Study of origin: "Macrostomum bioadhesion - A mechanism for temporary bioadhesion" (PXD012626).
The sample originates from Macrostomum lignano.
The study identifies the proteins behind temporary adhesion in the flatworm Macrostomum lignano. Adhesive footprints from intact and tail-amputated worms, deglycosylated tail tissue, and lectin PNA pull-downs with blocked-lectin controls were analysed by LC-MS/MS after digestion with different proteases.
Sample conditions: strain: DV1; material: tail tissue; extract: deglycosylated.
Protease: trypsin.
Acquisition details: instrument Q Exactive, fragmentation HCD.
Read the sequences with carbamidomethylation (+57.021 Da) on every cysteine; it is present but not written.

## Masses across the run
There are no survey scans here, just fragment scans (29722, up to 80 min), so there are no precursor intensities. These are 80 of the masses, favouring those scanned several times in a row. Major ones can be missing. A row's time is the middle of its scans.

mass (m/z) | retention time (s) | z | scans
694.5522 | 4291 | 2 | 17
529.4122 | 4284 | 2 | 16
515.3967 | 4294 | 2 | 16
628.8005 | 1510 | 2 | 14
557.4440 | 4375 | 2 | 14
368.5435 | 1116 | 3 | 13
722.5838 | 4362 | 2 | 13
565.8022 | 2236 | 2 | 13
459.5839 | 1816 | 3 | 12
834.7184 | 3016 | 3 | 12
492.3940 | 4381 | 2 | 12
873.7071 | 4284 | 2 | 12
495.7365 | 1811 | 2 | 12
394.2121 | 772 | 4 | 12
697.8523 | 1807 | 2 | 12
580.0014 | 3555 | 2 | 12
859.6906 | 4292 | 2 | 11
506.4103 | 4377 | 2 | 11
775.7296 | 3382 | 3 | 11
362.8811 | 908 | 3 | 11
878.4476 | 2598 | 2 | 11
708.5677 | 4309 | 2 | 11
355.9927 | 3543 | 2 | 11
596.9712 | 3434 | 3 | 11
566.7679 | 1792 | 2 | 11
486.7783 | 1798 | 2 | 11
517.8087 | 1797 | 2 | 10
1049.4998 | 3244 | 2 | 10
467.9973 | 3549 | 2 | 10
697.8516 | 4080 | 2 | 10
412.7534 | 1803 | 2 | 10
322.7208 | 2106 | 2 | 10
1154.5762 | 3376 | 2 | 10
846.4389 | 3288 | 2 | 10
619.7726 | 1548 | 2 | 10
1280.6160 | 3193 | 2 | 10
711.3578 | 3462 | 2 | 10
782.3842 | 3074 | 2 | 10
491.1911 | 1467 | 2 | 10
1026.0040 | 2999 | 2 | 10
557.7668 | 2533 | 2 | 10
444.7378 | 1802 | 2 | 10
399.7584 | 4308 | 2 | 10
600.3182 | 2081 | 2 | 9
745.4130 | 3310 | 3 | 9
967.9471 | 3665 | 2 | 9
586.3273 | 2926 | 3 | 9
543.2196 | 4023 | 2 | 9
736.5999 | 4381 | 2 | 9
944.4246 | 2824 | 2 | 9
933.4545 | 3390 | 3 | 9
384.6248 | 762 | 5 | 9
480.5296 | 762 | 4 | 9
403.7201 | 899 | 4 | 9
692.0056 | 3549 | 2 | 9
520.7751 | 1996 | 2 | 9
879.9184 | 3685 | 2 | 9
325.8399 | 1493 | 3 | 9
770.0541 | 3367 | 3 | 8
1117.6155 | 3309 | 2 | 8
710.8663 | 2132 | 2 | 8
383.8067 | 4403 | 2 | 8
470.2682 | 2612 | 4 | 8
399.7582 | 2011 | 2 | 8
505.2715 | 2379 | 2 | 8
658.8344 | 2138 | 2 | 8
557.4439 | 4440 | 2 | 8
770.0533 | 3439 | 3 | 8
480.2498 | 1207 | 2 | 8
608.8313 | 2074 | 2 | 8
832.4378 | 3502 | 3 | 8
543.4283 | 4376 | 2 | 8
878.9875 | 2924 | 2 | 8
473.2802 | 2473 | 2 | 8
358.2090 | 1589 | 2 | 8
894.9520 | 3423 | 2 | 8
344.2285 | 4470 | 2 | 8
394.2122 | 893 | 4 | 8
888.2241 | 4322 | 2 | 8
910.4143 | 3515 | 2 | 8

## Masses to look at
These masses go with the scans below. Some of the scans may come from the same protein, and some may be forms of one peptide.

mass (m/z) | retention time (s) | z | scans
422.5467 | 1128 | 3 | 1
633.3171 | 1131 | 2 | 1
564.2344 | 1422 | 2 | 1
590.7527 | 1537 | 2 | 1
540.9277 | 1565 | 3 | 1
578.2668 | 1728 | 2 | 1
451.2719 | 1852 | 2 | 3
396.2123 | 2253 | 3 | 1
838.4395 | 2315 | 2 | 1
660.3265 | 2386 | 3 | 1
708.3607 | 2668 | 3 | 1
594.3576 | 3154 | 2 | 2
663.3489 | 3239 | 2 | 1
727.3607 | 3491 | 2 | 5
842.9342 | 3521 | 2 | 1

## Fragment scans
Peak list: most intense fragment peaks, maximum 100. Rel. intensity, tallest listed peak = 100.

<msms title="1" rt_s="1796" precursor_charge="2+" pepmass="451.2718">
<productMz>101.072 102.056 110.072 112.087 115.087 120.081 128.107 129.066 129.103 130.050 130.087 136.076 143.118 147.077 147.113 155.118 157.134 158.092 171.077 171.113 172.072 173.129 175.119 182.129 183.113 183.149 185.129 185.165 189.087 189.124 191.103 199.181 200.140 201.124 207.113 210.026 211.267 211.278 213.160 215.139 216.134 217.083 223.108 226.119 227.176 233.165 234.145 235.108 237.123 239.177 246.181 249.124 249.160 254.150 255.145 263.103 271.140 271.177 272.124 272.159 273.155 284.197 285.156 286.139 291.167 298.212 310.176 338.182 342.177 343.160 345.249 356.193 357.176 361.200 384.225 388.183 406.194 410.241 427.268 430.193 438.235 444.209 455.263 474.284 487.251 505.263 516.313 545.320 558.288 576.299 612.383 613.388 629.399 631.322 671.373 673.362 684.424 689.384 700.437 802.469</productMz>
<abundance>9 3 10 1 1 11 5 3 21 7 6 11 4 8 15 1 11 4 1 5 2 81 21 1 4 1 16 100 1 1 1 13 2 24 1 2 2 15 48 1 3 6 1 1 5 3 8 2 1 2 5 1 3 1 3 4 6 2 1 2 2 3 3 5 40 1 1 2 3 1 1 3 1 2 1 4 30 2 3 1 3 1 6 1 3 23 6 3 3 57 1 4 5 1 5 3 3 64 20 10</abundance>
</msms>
Match: VLIAVDGSK
Confidence in the match: 99%
Source protein: Uncharacterized protein (BOX15_Mlig019000g3, A0A267GGR3)
Ion assignments: 129.103 [y1-18], 130.087 [y1-17], 143.118 [internal AV-28], 147.113 [y1], 157.134 [internal IA-28], 171.113 [internal AV], 185.129 [internal IA], 185.165 [a2], 199.181 [internal LI-28], 213.160 [b2], 216.134 [y2-18], 227.176 [internal LI], 234.145 [y2], 272.124 [internal VDG], 273.155 [y3-18], 284.197 [internal IAV], 286.139 [internal AVD], 291.167 [y3], 298.212 [internal LIA], 343.160 [internal AVDG], 388.183 [y4-18], 406.194 [y4], 487.251 [y5-18], 505.263 [y5], 558.288 [y6-18], 576.299 [y6], 671.373 [y7-18], 689.384 [y7], 802.469 [y8]

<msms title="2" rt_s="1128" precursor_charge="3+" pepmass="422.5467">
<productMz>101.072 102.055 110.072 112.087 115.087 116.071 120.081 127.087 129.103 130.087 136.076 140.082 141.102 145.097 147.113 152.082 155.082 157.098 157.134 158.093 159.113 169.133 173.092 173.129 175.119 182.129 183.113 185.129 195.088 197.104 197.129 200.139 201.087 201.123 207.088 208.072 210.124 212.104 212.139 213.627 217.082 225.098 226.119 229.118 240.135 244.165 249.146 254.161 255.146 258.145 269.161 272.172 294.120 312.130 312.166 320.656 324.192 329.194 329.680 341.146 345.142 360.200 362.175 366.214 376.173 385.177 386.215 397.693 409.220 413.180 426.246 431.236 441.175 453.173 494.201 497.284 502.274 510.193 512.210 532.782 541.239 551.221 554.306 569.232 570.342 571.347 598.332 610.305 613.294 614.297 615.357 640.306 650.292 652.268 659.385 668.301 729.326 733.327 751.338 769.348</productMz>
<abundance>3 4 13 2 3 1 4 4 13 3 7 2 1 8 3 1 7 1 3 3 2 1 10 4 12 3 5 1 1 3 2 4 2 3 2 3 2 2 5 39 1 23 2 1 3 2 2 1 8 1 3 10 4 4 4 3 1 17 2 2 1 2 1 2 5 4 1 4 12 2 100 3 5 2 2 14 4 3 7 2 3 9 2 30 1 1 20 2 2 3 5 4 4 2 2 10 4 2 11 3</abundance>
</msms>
Match: SHSEAGVTAPGPR
Confidence in the match: 99%
Source protein: C2H2-type domain-containing protein (BOX15_Mlig020568g2, A0A267GAR8)
Ion assignments: 102.055 [immonium E], 110.072 [immonium H], 112.087 [immonium R-17], 127.087 [internal PG-28], 129.103 [internal GV-28], 145.097 [internal TA-28], 155.082 [internal PG], 157.098 [internal GV], 158.093 [y1-17], 173.092 [internal TA], 173.129 [internal VT-28], 175.119 [y1], 183.113 [internal VT-18], 197.104 [a2], 201.087 [internal EA], 201.123 [internal VT], 207.088 [b2-18], 213.627 [y4^2+], 217.082 [internal SE], 225.098 [b2], 226.119 [internal APG], 240.135 [internal GVT-18], 249.146 [y5^2+], 254.161 [y2-18], 255.146 [y2-17], 258.145 [internal GVT], 272.172 [y2], 294.120 [b3-18], 312.130 [b3], 312.166 [y3-17], 329.194 [y3], 345.142 [internal SEAG], 376.173 [b8-18^2+], 385.177 [b8^2+], 409.220 [y4-17], 413.180 [a4], 426.246 [y4], 441.175 [b4], 494.201 [b5-18], 497.284 [y5], 512.210 [b5], 541.239 [a6], 551.221 [b6-18], 569.232 [b6], 598.332 [y6], 640.306 [a7], 650.292 [b7-18], 668.301 [b7], 751.338 [b8-18], 769.348 [b8]

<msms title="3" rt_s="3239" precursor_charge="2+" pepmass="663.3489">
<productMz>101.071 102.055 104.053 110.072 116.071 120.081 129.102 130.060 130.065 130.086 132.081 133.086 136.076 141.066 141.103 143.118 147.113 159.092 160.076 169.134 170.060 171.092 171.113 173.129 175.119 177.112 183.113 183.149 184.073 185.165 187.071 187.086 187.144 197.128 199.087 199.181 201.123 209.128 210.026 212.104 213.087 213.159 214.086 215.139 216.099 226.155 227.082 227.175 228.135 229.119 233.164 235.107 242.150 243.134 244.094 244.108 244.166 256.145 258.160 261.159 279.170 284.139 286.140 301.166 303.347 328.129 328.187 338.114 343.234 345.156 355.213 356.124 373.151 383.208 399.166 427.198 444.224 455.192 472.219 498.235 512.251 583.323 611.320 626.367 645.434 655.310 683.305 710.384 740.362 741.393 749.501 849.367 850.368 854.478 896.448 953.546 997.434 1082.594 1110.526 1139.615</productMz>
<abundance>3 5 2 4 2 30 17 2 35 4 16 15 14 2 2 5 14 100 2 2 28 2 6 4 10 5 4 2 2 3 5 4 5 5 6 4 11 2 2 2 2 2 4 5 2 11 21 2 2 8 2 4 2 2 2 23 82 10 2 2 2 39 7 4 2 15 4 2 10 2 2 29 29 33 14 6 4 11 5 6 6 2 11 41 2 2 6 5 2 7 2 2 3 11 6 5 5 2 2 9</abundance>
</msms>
Match: WGEVLDPWVPK
Confidence in the match: 99%
Source protein: NADH dehydrogenase [ubiquinone] 1 subunit C2 (BOX15_Mlig027419g1, A0A267DQI9)
Ion assignments: 102.055 [immonium E], 129.102 [y1-18], 130.086 [y1-17], 147.113 [y1], 159.092 [immonium W], 226.155 [y2-18], 244.108 [b2], 244.166 [y2], 286.140 [internal GEV], 328.187 [internal VLD], 343.234 [y3], 345.156 [a3], 373.151 [b3], 383.208 [internal PWV], 399.166 [internal DPW], 444.224 [a4], 472.219 [b4], 498.235 [internal DPWV], 512.251 [internal LDPW], 626.367 [y5], 741.393 [y6], 854.478 [y7], 953.546 [y8], 1082.594 [y9], 1139.615 [y10]

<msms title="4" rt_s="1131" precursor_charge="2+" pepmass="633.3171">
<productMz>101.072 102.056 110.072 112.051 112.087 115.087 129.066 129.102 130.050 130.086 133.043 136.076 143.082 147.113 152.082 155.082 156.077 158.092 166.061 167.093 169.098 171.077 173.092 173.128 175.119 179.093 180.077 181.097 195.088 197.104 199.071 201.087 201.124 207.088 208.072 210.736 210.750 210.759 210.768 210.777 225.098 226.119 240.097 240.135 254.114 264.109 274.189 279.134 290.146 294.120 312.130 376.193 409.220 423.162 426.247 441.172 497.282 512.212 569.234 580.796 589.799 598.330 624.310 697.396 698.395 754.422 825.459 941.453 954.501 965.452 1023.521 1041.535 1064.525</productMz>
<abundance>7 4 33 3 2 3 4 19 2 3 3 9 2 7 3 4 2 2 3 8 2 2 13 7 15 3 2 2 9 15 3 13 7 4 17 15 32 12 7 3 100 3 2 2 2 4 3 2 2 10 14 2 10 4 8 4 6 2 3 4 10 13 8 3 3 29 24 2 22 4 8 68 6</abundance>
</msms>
Same neutral mass as scan 2, in a different charge state and at about the same time. Shared peaks include that scan's b3, b4, b5, b6, y1, y4, y5 and y6.
Match: SHSEAGVTAPGPR
Confidence in the match: 99%
Source protein: C2H2-type domain-containing protein (BOX15_Mlig020568g2, A0A267GAR8)
Ion assignments: 101.072 [internal AG-28], 102.056 [immonium E], 110.072 [immonium H], 112.087 [immonium R-17], 129.066 [internal AG], 155.082 [internal PG], 158.092 [y1-17], 169.098 [internal AP], 173.092 [internal TA], 173.128 [internal VT-28], 175.119 [y1], 197.104 [a2], 201.087 [internal EA], 201.124 [internal VT], 207.088 [b2-18], 225.098 [b2], 226.119 [internal APG], 294.120 [b3-18], 312.130 [b3], 409.220 [y4-17], 423.162 [b4-18], 426.247 [y4], 441.172 [b4], 497.282 [y5], 512.212 [b5], 569.234 [b6], 580.796 [y12-18^2+], 589.799 [y12^2+], 598.330 [y6], 624.310 [prec-18^2+], 697.396 [y7], 754.422 [y8], 825.459 [y9], 954.501 [y10], 1023.521 [y11-18], 1041.535 [y11]

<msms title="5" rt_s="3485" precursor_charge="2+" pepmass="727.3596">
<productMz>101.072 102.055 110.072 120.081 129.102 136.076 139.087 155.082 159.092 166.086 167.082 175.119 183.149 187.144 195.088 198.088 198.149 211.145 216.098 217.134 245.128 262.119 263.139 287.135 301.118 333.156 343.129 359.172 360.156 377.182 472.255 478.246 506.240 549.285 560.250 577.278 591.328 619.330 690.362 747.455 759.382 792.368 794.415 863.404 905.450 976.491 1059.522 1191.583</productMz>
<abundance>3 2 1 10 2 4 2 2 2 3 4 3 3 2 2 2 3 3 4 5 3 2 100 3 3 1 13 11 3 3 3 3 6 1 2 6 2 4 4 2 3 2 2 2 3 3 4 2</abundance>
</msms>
Match: unidentified

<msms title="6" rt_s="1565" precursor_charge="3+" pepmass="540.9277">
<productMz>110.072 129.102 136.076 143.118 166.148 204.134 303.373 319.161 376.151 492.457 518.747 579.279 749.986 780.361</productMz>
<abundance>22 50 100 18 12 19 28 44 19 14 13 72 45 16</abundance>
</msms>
Match: VAEGHTNAYVPYDGK
Confidence in the match: 90%
Source protein: Uncharacterized protein (BOX15_Mlig001642g1, A0A267DUP9)
Ion assignments: 110.072 [immonium H], 129.102 [y1-18], 136.076 [immonium Y], 143.118 [a2], 204.134 [y2], 319.161 [y3], 376.151 [internal PYD], 579.279 [y5], 780.361 [b8]

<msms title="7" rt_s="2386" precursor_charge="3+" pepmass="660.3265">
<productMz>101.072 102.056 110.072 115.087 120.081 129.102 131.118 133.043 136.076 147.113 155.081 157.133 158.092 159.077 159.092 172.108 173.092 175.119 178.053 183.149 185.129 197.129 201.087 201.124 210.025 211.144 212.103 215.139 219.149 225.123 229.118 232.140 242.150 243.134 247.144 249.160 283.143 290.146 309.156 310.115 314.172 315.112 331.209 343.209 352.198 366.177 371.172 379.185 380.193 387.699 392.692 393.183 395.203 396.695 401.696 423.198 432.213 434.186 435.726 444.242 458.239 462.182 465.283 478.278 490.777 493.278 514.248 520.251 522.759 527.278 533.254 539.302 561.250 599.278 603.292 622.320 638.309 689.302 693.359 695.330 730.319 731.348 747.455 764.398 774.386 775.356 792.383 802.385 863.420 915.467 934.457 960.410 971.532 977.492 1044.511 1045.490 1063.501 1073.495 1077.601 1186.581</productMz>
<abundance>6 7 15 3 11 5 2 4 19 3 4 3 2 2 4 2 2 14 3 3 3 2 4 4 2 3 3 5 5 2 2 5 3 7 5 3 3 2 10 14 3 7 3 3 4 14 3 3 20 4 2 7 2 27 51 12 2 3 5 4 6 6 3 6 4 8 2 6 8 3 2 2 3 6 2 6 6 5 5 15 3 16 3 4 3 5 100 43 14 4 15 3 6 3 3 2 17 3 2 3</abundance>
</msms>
Match: DGHIPPNAIEAAPGCFVGR with an M+1 precursor
Confidence in the match: 99%
Source protein: Uncharacterized protein (BOX15_Mlig001642g1, A0A267DUP9)
Ion assignments: 102.056 [immonium E], 110.072 [immonium H], 120.081 [immonium F], 133.043 [immonium C(cam)], 155.081 [internal PG], 157.133 [internal AI-28], 158.092 [y1-17], 173.092 [internal EA-28], 175.119 [y1], 183.149 [internal IP-28], 185.129 [internal AI], 201.087 [internal EA], 211.144 [internal IP], 212.103 [b4^2+], 215.139 [internal IE-28], 219.149 [internal FV-28], 225.123 [internal IE-18], 232.140 [y2], 243.134 [internal IE], 247.144 [internal FV], 283.143 [internal PNA], 309.156 [b6^2+], 310.115 [b3], 314.172 [internal AIE], 315.112 [internal PGC], 331.209 [y3], 366.177 [b7^2+], 380.193 [internal PPNA], 392.692 [b8-18^2+], 393.183 [b8-17^2+], 395.203 [a4], 396.695 [y7^2+], 401.696 [b8^2+], 423.198 [b4], 432.213 [y8^2+], 458.239 [b9^2+], 462.182 [internal PGCF], 478.278 [y4], 493.278 [internal PPNAI], 514.248 [b10-17^2+], 520.251 [b5], 522.759 [b10^2+], 561.250 [internal PGCFV], 622.320 [internal PPNAIE], 638.309 [y5], 695.330 [y6], 731.348 [b7], 774.386 [a8], 775.356 [y7-17], 792.383 [y7], 802.385 [b8], 863.420 [y8], 915.467 [b9], 934.457 [y9], 1044.511 [b10], 1045.490 [y10-18], 1063.501 [y10], 1186.581 [b12]

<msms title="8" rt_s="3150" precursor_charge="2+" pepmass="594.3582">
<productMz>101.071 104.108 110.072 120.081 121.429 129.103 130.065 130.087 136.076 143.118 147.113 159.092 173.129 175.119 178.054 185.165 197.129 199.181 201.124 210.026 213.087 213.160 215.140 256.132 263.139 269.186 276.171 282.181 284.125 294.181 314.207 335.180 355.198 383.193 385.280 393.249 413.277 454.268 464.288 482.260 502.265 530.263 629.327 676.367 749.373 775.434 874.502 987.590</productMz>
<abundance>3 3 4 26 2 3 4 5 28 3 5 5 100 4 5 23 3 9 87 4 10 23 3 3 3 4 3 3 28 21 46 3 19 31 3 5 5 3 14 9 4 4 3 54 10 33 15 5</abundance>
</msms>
Match: SLLVVPDAVFK
Confidence in the match: 99%
Source protein: C2H2-type domain-containing protein (BOX15_Mlig020568g2, A0A267GAR8)
Ion assignments: 120.081 [immonium F], 129.103 [y1-18], 130.087 [y1-17], 147.113 [y1], 173.129 [a2], 185.165 [internal LV-28], 197.129 [internal VP], 201.124 [b2], 213.087 [internal PD], 213.160 [internal LV], 276.171 [y2-18], 284.125 [internal PDA], 294.181 [y2], 314.207 [b3], 383.193 [internal VPDA], 385.280 [a4], 393.249 [y3], 413.277 [b4], 464.288 [y4], 530.263 [internal PDAVF], 676.367 [y6], 775.434 [y7], 874.502 [y8], 987.590 [y9]

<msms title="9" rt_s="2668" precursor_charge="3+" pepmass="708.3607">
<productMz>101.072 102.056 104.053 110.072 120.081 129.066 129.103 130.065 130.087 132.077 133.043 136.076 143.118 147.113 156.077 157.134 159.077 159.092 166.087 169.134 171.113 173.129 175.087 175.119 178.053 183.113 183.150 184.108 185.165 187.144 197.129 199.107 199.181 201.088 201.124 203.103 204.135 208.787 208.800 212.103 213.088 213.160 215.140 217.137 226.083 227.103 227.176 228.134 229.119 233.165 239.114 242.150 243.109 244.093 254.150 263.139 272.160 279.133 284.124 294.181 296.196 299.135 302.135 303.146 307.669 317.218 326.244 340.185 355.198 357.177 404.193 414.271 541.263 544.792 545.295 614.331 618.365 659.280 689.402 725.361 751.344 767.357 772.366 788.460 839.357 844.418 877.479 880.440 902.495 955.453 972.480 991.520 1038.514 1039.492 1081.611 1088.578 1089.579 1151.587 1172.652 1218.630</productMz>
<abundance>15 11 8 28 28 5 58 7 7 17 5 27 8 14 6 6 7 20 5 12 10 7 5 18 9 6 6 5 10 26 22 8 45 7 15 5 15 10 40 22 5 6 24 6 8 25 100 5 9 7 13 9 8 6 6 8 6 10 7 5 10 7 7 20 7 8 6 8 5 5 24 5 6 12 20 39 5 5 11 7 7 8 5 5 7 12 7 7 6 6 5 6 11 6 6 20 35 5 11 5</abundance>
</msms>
Match: GEKPEPELTGLQTEPITHF
Confidence in the match: 99%
Source protein: Cystatin domain-containing protein (BOX15_Mlig006317g1, A0A267EKP9)
Ion assignments: 101.072 [immonium Q], 102.056 [immonium E], 110.072 [immonium H], 120.081 [immonium F], 159.077 [a2], 166.087 [y1], 303.146 [y2], 307.669 [y5^2+], 404.193 [y3], 541.263 [b5], 614.331 [y5], 725.361 [y6-18], 767.357 [b7], 844.418 [y7], 880.440 [b8], 955.453 [y8-17], 972.480 [y8], 1038.514 [b10], 1151.587 [b11]

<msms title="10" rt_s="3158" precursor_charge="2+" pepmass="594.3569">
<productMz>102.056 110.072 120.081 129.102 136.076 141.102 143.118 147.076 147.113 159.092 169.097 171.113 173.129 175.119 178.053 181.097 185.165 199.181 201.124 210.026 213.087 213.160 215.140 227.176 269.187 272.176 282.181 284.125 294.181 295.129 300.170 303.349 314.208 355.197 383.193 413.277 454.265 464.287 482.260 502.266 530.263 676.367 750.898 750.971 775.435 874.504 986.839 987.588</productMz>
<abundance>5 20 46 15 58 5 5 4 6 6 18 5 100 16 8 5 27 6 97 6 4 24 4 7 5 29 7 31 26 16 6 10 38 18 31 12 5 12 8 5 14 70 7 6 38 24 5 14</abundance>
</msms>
Same precursor as scan 8 and at about the same time. Shared peaks include scan 8's b4, y1, y2, y4, y6, y7, y8 and y9.
Match: SLLVVPDAVFK
Confidence in the match: 99%
Source protein: C2H2-type domain-containing protein (BOX15_Mlig020568g2, A0A267GAR8)
Ion assignments: 120.081 [immonium F], 129.102 [y1-18], 143.118 [internal AV-28], 147.113 [y1], 171.113 [internal AV], 173.129 [a2], 185.165 [internal LV-28], 199.181 [internal LL-28], 201.124 [b2], 213.087 [internal PD], 213.160 [internal LV], 227.176 [internal LL], 284.125 [internal PDA], 294.181 [y2], 314.208 [b3], 383.193 [internal VPDA], 413.277 [b4], 464.287 [y4], 530.263 [internal PDAVF], 676.367 [y6], 775.435 [y7], 874.504 [y8], 987.588 [y9]

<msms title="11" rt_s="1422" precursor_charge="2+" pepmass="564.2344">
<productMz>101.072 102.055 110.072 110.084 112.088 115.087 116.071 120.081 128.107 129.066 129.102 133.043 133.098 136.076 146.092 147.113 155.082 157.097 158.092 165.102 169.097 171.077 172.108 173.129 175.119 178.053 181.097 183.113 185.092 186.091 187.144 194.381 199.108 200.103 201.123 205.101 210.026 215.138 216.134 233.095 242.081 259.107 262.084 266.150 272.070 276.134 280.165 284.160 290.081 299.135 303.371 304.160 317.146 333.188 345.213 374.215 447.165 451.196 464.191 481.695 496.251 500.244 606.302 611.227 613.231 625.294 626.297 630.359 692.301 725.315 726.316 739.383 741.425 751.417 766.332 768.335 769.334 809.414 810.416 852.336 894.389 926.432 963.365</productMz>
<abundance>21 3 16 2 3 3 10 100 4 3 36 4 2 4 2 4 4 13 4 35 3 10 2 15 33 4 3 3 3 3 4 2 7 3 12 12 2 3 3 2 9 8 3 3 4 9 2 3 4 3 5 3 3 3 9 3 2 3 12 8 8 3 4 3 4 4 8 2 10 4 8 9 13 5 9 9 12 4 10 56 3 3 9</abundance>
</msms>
Match: FQCEVCER
Confidence in the match: 80%
Next best: another sequence or form 20%
Source protein: C2H2-type domain-containing protein (BOX15_Mlig020568g2, A0A267GAR8), if the peptide is right
Ion assignments: 101.072 [immonium Q], 102.055 [immonium E], 112.088 [immonium R-17], 120.081 [immonium F], 133.043 [immonium C(cam)], 158.092 [y1-17], 175.119 [y1], 259.107 [b2-17], 276.134 [b2], 304.160 [y2], 447.165 [y3-17], 464.191 [y3], 481.695 [y7-18^2+], 692.301 [y5], 852.336 [y6], 963.365 [y7-17]

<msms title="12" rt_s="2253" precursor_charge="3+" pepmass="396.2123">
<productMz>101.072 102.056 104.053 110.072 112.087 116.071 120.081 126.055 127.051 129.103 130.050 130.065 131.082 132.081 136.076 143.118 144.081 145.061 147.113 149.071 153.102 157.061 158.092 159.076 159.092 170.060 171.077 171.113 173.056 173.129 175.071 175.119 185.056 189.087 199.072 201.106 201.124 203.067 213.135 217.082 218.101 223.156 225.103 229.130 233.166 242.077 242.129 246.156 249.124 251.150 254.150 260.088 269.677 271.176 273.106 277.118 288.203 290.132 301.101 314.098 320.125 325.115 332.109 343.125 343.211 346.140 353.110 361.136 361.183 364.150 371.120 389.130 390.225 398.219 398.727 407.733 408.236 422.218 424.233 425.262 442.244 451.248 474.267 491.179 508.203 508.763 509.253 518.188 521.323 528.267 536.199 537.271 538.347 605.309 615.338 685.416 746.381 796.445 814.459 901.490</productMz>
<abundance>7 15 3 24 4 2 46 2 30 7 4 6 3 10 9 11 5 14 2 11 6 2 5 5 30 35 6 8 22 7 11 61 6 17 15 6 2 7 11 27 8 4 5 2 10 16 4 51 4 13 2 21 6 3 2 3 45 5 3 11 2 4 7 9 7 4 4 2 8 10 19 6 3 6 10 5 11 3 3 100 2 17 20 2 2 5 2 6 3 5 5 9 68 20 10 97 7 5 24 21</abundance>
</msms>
Match: IGDSEFIHLR
Confidence in the match: 99%
Source protein: Cystatin domain-containing protein (BOX15_Mlig006317g1, A0A267EKP9)
Ion assignments: 102.056 [immonium E], 110.072 [immonium H], 112.087 [immonium R-17], 120.081 [immonium F], 143.118 [a2], 145.061 [internal GD-28], 153.102 [b2-18], 158.092 [y1-17], 171.113 [b2], 173.056 [internal GD], 175.071 [internal DS-28], 175.119 [y1], 185.056 [internal DS-18], 189.087 [internal SE-28], 199.072 [internal SE-18], 203.067 [internal DS], 213.135 [y3^2+], 217.082 [internal SE], 223.156 [internal IH-28], 242.077 [internal GDS-18], 249.124 [internal EF-28], 251.150 [internal IH], 260.088 [internal GDS], 269.677 [y4^2+], 271.176 [y2-17], 277.118 [internal EF], 288.203 [y2], 314.098 [internal DSE-18], 332.109 [internal DSE], 343.211 [y5^2+], 346.140 [internal SEF-18], 364.150 [internal SEF], 389.130 [internal GDSE], 398.219 [internal FIH], 398.727 [y6-18^2+], 407.733 [y6^2+], 408.236 [y3-17], 425.262 [y3], 442.244 [y7-18^2+], 451.248 [y7^2+], 508.763 [y8^2+], 521.323 [y4-17], 528.267 [y9-18^2+], 537.271 [y9^2+], 538.347 [y4], 685.416 [y5], 796.445 [y6-18], 814.459 [y6], 901.490 [y7]

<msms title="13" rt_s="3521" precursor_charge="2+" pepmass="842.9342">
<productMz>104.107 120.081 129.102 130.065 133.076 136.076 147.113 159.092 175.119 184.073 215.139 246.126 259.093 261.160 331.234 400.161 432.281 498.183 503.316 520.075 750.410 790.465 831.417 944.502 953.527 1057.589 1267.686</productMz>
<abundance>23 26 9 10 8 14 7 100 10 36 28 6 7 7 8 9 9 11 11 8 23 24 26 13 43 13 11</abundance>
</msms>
Match: SSWGSNIYSSIATALK
Confidence in the match: 90%
Source protein: C2H2-type domain-containing protein (BOX15_Mlig020568g2, A0A267GAR8)
Ion assignments: 129.102 [y1-18], 136.076 [immonium Y], 147.113 [y1], 159.092 [immonium W], 331.234 [y3], 400.161 [b4-18], 432.281 [y4], 503.316 [y5], 790.465 [y8], 953.527 [y9], 1267.686 [y12]

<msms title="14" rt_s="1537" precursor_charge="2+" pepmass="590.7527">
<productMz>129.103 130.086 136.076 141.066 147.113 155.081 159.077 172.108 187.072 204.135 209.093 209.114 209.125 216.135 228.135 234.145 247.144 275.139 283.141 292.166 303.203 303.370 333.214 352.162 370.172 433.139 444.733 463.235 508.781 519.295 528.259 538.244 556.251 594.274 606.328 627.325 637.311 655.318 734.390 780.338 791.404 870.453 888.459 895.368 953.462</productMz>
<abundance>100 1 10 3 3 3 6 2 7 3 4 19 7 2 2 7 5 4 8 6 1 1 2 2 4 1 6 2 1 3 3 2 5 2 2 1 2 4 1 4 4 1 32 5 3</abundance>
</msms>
Match: GEVDGEMCVGK
Confidence in the match: 90%
Source protein: Uncharacterized protein (BOX15_Mlig001642g1, A0A267DUP9)
Ion assignments: 129.103 [y1-18], 130.086 [y1-17], 147.113 [y1], 159.077 [a2], 187.072 [b2], 204.135 [y2], 303.203 [y3], 463.235 [y4], 594.274 [y5], 780.338 [y7], 895.368 [y8]

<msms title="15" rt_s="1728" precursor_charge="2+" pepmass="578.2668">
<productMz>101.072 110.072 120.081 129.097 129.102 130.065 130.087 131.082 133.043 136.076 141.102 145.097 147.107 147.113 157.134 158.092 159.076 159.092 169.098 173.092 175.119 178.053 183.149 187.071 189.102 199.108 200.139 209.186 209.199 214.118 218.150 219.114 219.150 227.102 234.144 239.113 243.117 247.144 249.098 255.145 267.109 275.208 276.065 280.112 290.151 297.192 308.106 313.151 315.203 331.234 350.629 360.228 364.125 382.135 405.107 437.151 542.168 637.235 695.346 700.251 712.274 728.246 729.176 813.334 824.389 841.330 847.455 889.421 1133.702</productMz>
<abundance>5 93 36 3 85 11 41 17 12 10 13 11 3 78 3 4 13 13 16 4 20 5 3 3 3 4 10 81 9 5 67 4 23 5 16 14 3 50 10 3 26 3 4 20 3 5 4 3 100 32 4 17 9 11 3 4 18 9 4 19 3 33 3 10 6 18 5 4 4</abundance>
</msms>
Match: HEDCWIPAK
Confidence in the match: 99%
Source protein: Uncharacterized protein (BOX15_Mlig001642g1, A0A267DUP9)
Ion assignments: 110.072 [immonium H], 129.102 [y1-18], 130.087 [y1-17], 133.043 [immonium C(cam)], 141.102 [internal PA-28], 147.113 [y1], 159.092 [immonium W], 169.098 [internal PA], 200.139 [y2-18], 218.150 [y2], 239.113 [a2], 249.098 [b2-18], 267.109 [b2], 276.065 [internal DC], 297.192 [y3-18], 315.203 [y3], 364.125 [b3-18], 382.135 [b3], 405.107 [internal EDC], 542.168 [b4], 700.251 [a5], 728.246 [b5], 813.334 [a6], 841.330 [b6], 889.421 [y7]

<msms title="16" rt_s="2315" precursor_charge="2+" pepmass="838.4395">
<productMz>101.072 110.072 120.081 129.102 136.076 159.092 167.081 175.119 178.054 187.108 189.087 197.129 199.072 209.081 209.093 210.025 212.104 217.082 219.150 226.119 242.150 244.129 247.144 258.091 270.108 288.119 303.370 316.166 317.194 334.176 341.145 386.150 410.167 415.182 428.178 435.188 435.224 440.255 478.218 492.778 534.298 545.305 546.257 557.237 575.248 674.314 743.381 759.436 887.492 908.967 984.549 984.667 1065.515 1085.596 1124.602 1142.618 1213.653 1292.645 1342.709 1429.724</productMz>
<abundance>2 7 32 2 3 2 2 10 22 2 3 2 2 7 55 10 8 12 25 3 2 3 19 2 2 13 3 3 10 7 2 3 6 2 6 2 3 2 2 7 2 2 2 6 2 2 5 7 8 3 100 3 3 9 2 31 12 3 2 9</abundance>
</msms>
Match: FVSEAGTPGATIVEAAR
Confidence in the match: 99%
Source protein: Uncharacterized protein (BOX15_Mlig019000g3, A0A267GGR3)
Ion assignments: 120.081 [immonium F], 175.119 [y1], 187.108 [internal VS], 189.087 [internal SE-28], 199.072 [internal SE-18], 217.082 [internal SE], 219.150 [a2], 226.119 [internal PGA], 247.144 [b2], 270.108 [internal SEA-18], 288.119 [internal SEA], 316.166 [b3-18], 317.194 [y3], 334.176 [b3], 492.778 [y10^2+], 534.298 [y11-18^2+], 545.305 [y5], 674.314 [b7-18], 759.436 [y7], 887.492 [y9], 984.549 [y10], 1085.596 [y11], 1124.602 [y12-18], 1142.618 [y12], 1213.653 [y13], 1342.709 [y14], 1429.724 [y15]

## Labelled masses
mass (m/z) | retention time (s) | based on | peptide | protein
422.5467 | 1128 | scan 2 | SHSEAGVTAPGPR | C2H2-type domain-containing protein (A0A267GAR8)
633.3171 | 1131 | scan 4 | SHSEAGVTAPGPR | C2H2-type domain-containing protein (A0A267GAR8)
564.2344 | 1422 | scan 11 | FQCEVCER (uncertain) | C2H2-type domain-containing protein (A0A267GAR8), if the peptide is right
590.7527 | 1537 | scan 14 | GEVDGEMCVGK | Uncharacterized protein (A0A267DUP9)
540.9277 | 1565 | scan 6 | VAEGHTNAYVPYDGK | Uncharacterized protein (A0A267DUP9)
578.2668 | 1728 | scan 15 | HEDCWIPAK | Uncharacterized protein (A0A267DUP9)
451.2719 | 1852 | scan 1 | VLIAVDGSK | Uncharacterized protein (A0A267GGR3)
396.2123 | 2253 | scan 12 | IGDSEFIHLR | Cystatin domain-containing protein (A0A267EKP9)
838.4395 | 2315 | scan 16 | FVSEAGTPGATIVEAAR | Uncharacterized protein (A0A267GGR3)
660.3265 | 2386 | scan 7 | DGHIPPNAIEAAPGCFVGR with an M+1 precursor | Uncharacterized protein (A0A267DUP9)
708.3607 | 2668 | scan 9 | GEKPEPELTGLQTEPITHF | Cystatin domain-containing protein (A0A267EKP9)
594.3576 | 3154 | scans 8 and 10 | SLLVVPDAVFK | C2H2-type domain-containing protein (A0A267GAR8)
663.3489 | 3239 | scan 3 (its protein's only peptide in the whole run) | WGEVLDPWVPK | NADH dehydrogenase [ubiquinone] 1 subunit C2 (A0A267DQI9) (rests on one peptide)
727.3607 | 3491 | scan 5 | no label | -
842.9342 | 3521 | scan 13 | SSWGSNIYSSIATALK | C2H2-type domain-containing protein (A0A267GAR8)

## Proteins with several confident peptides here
- Scans 1 and 16: 2 peptides of Uncharacterized protein (BOX15_Mlig019000g3, A0A267GGR3). These scans cover residues 33-41 and 120-136 of its 180 residues.
- Scans 2, 4, 8, 10 and 13: 3 peptides of C2H2-type domain-containing protein (BOX15_Mlig020568g2, A0A267GAR8). These scans cover residues 216-231, 558-568 and 957-969 of its 1513 residues. Scan 11 may belong here too.
- Scans 6, 7, 14 and 15: 4 peptides of Uncharacterized protein (BOX15_Mlig001642g1, A0A267DUP9). These scans cover residues 23-41, 44-67 and 120-130 of its 180 residues.
- Scans 9 and 12: 2 peptides of Cystatin domain-containing protein (BOX15_Mlig006317g1, A0A267EKP9). These scans cover residues 62-71 and 81-99 of its 99 residues.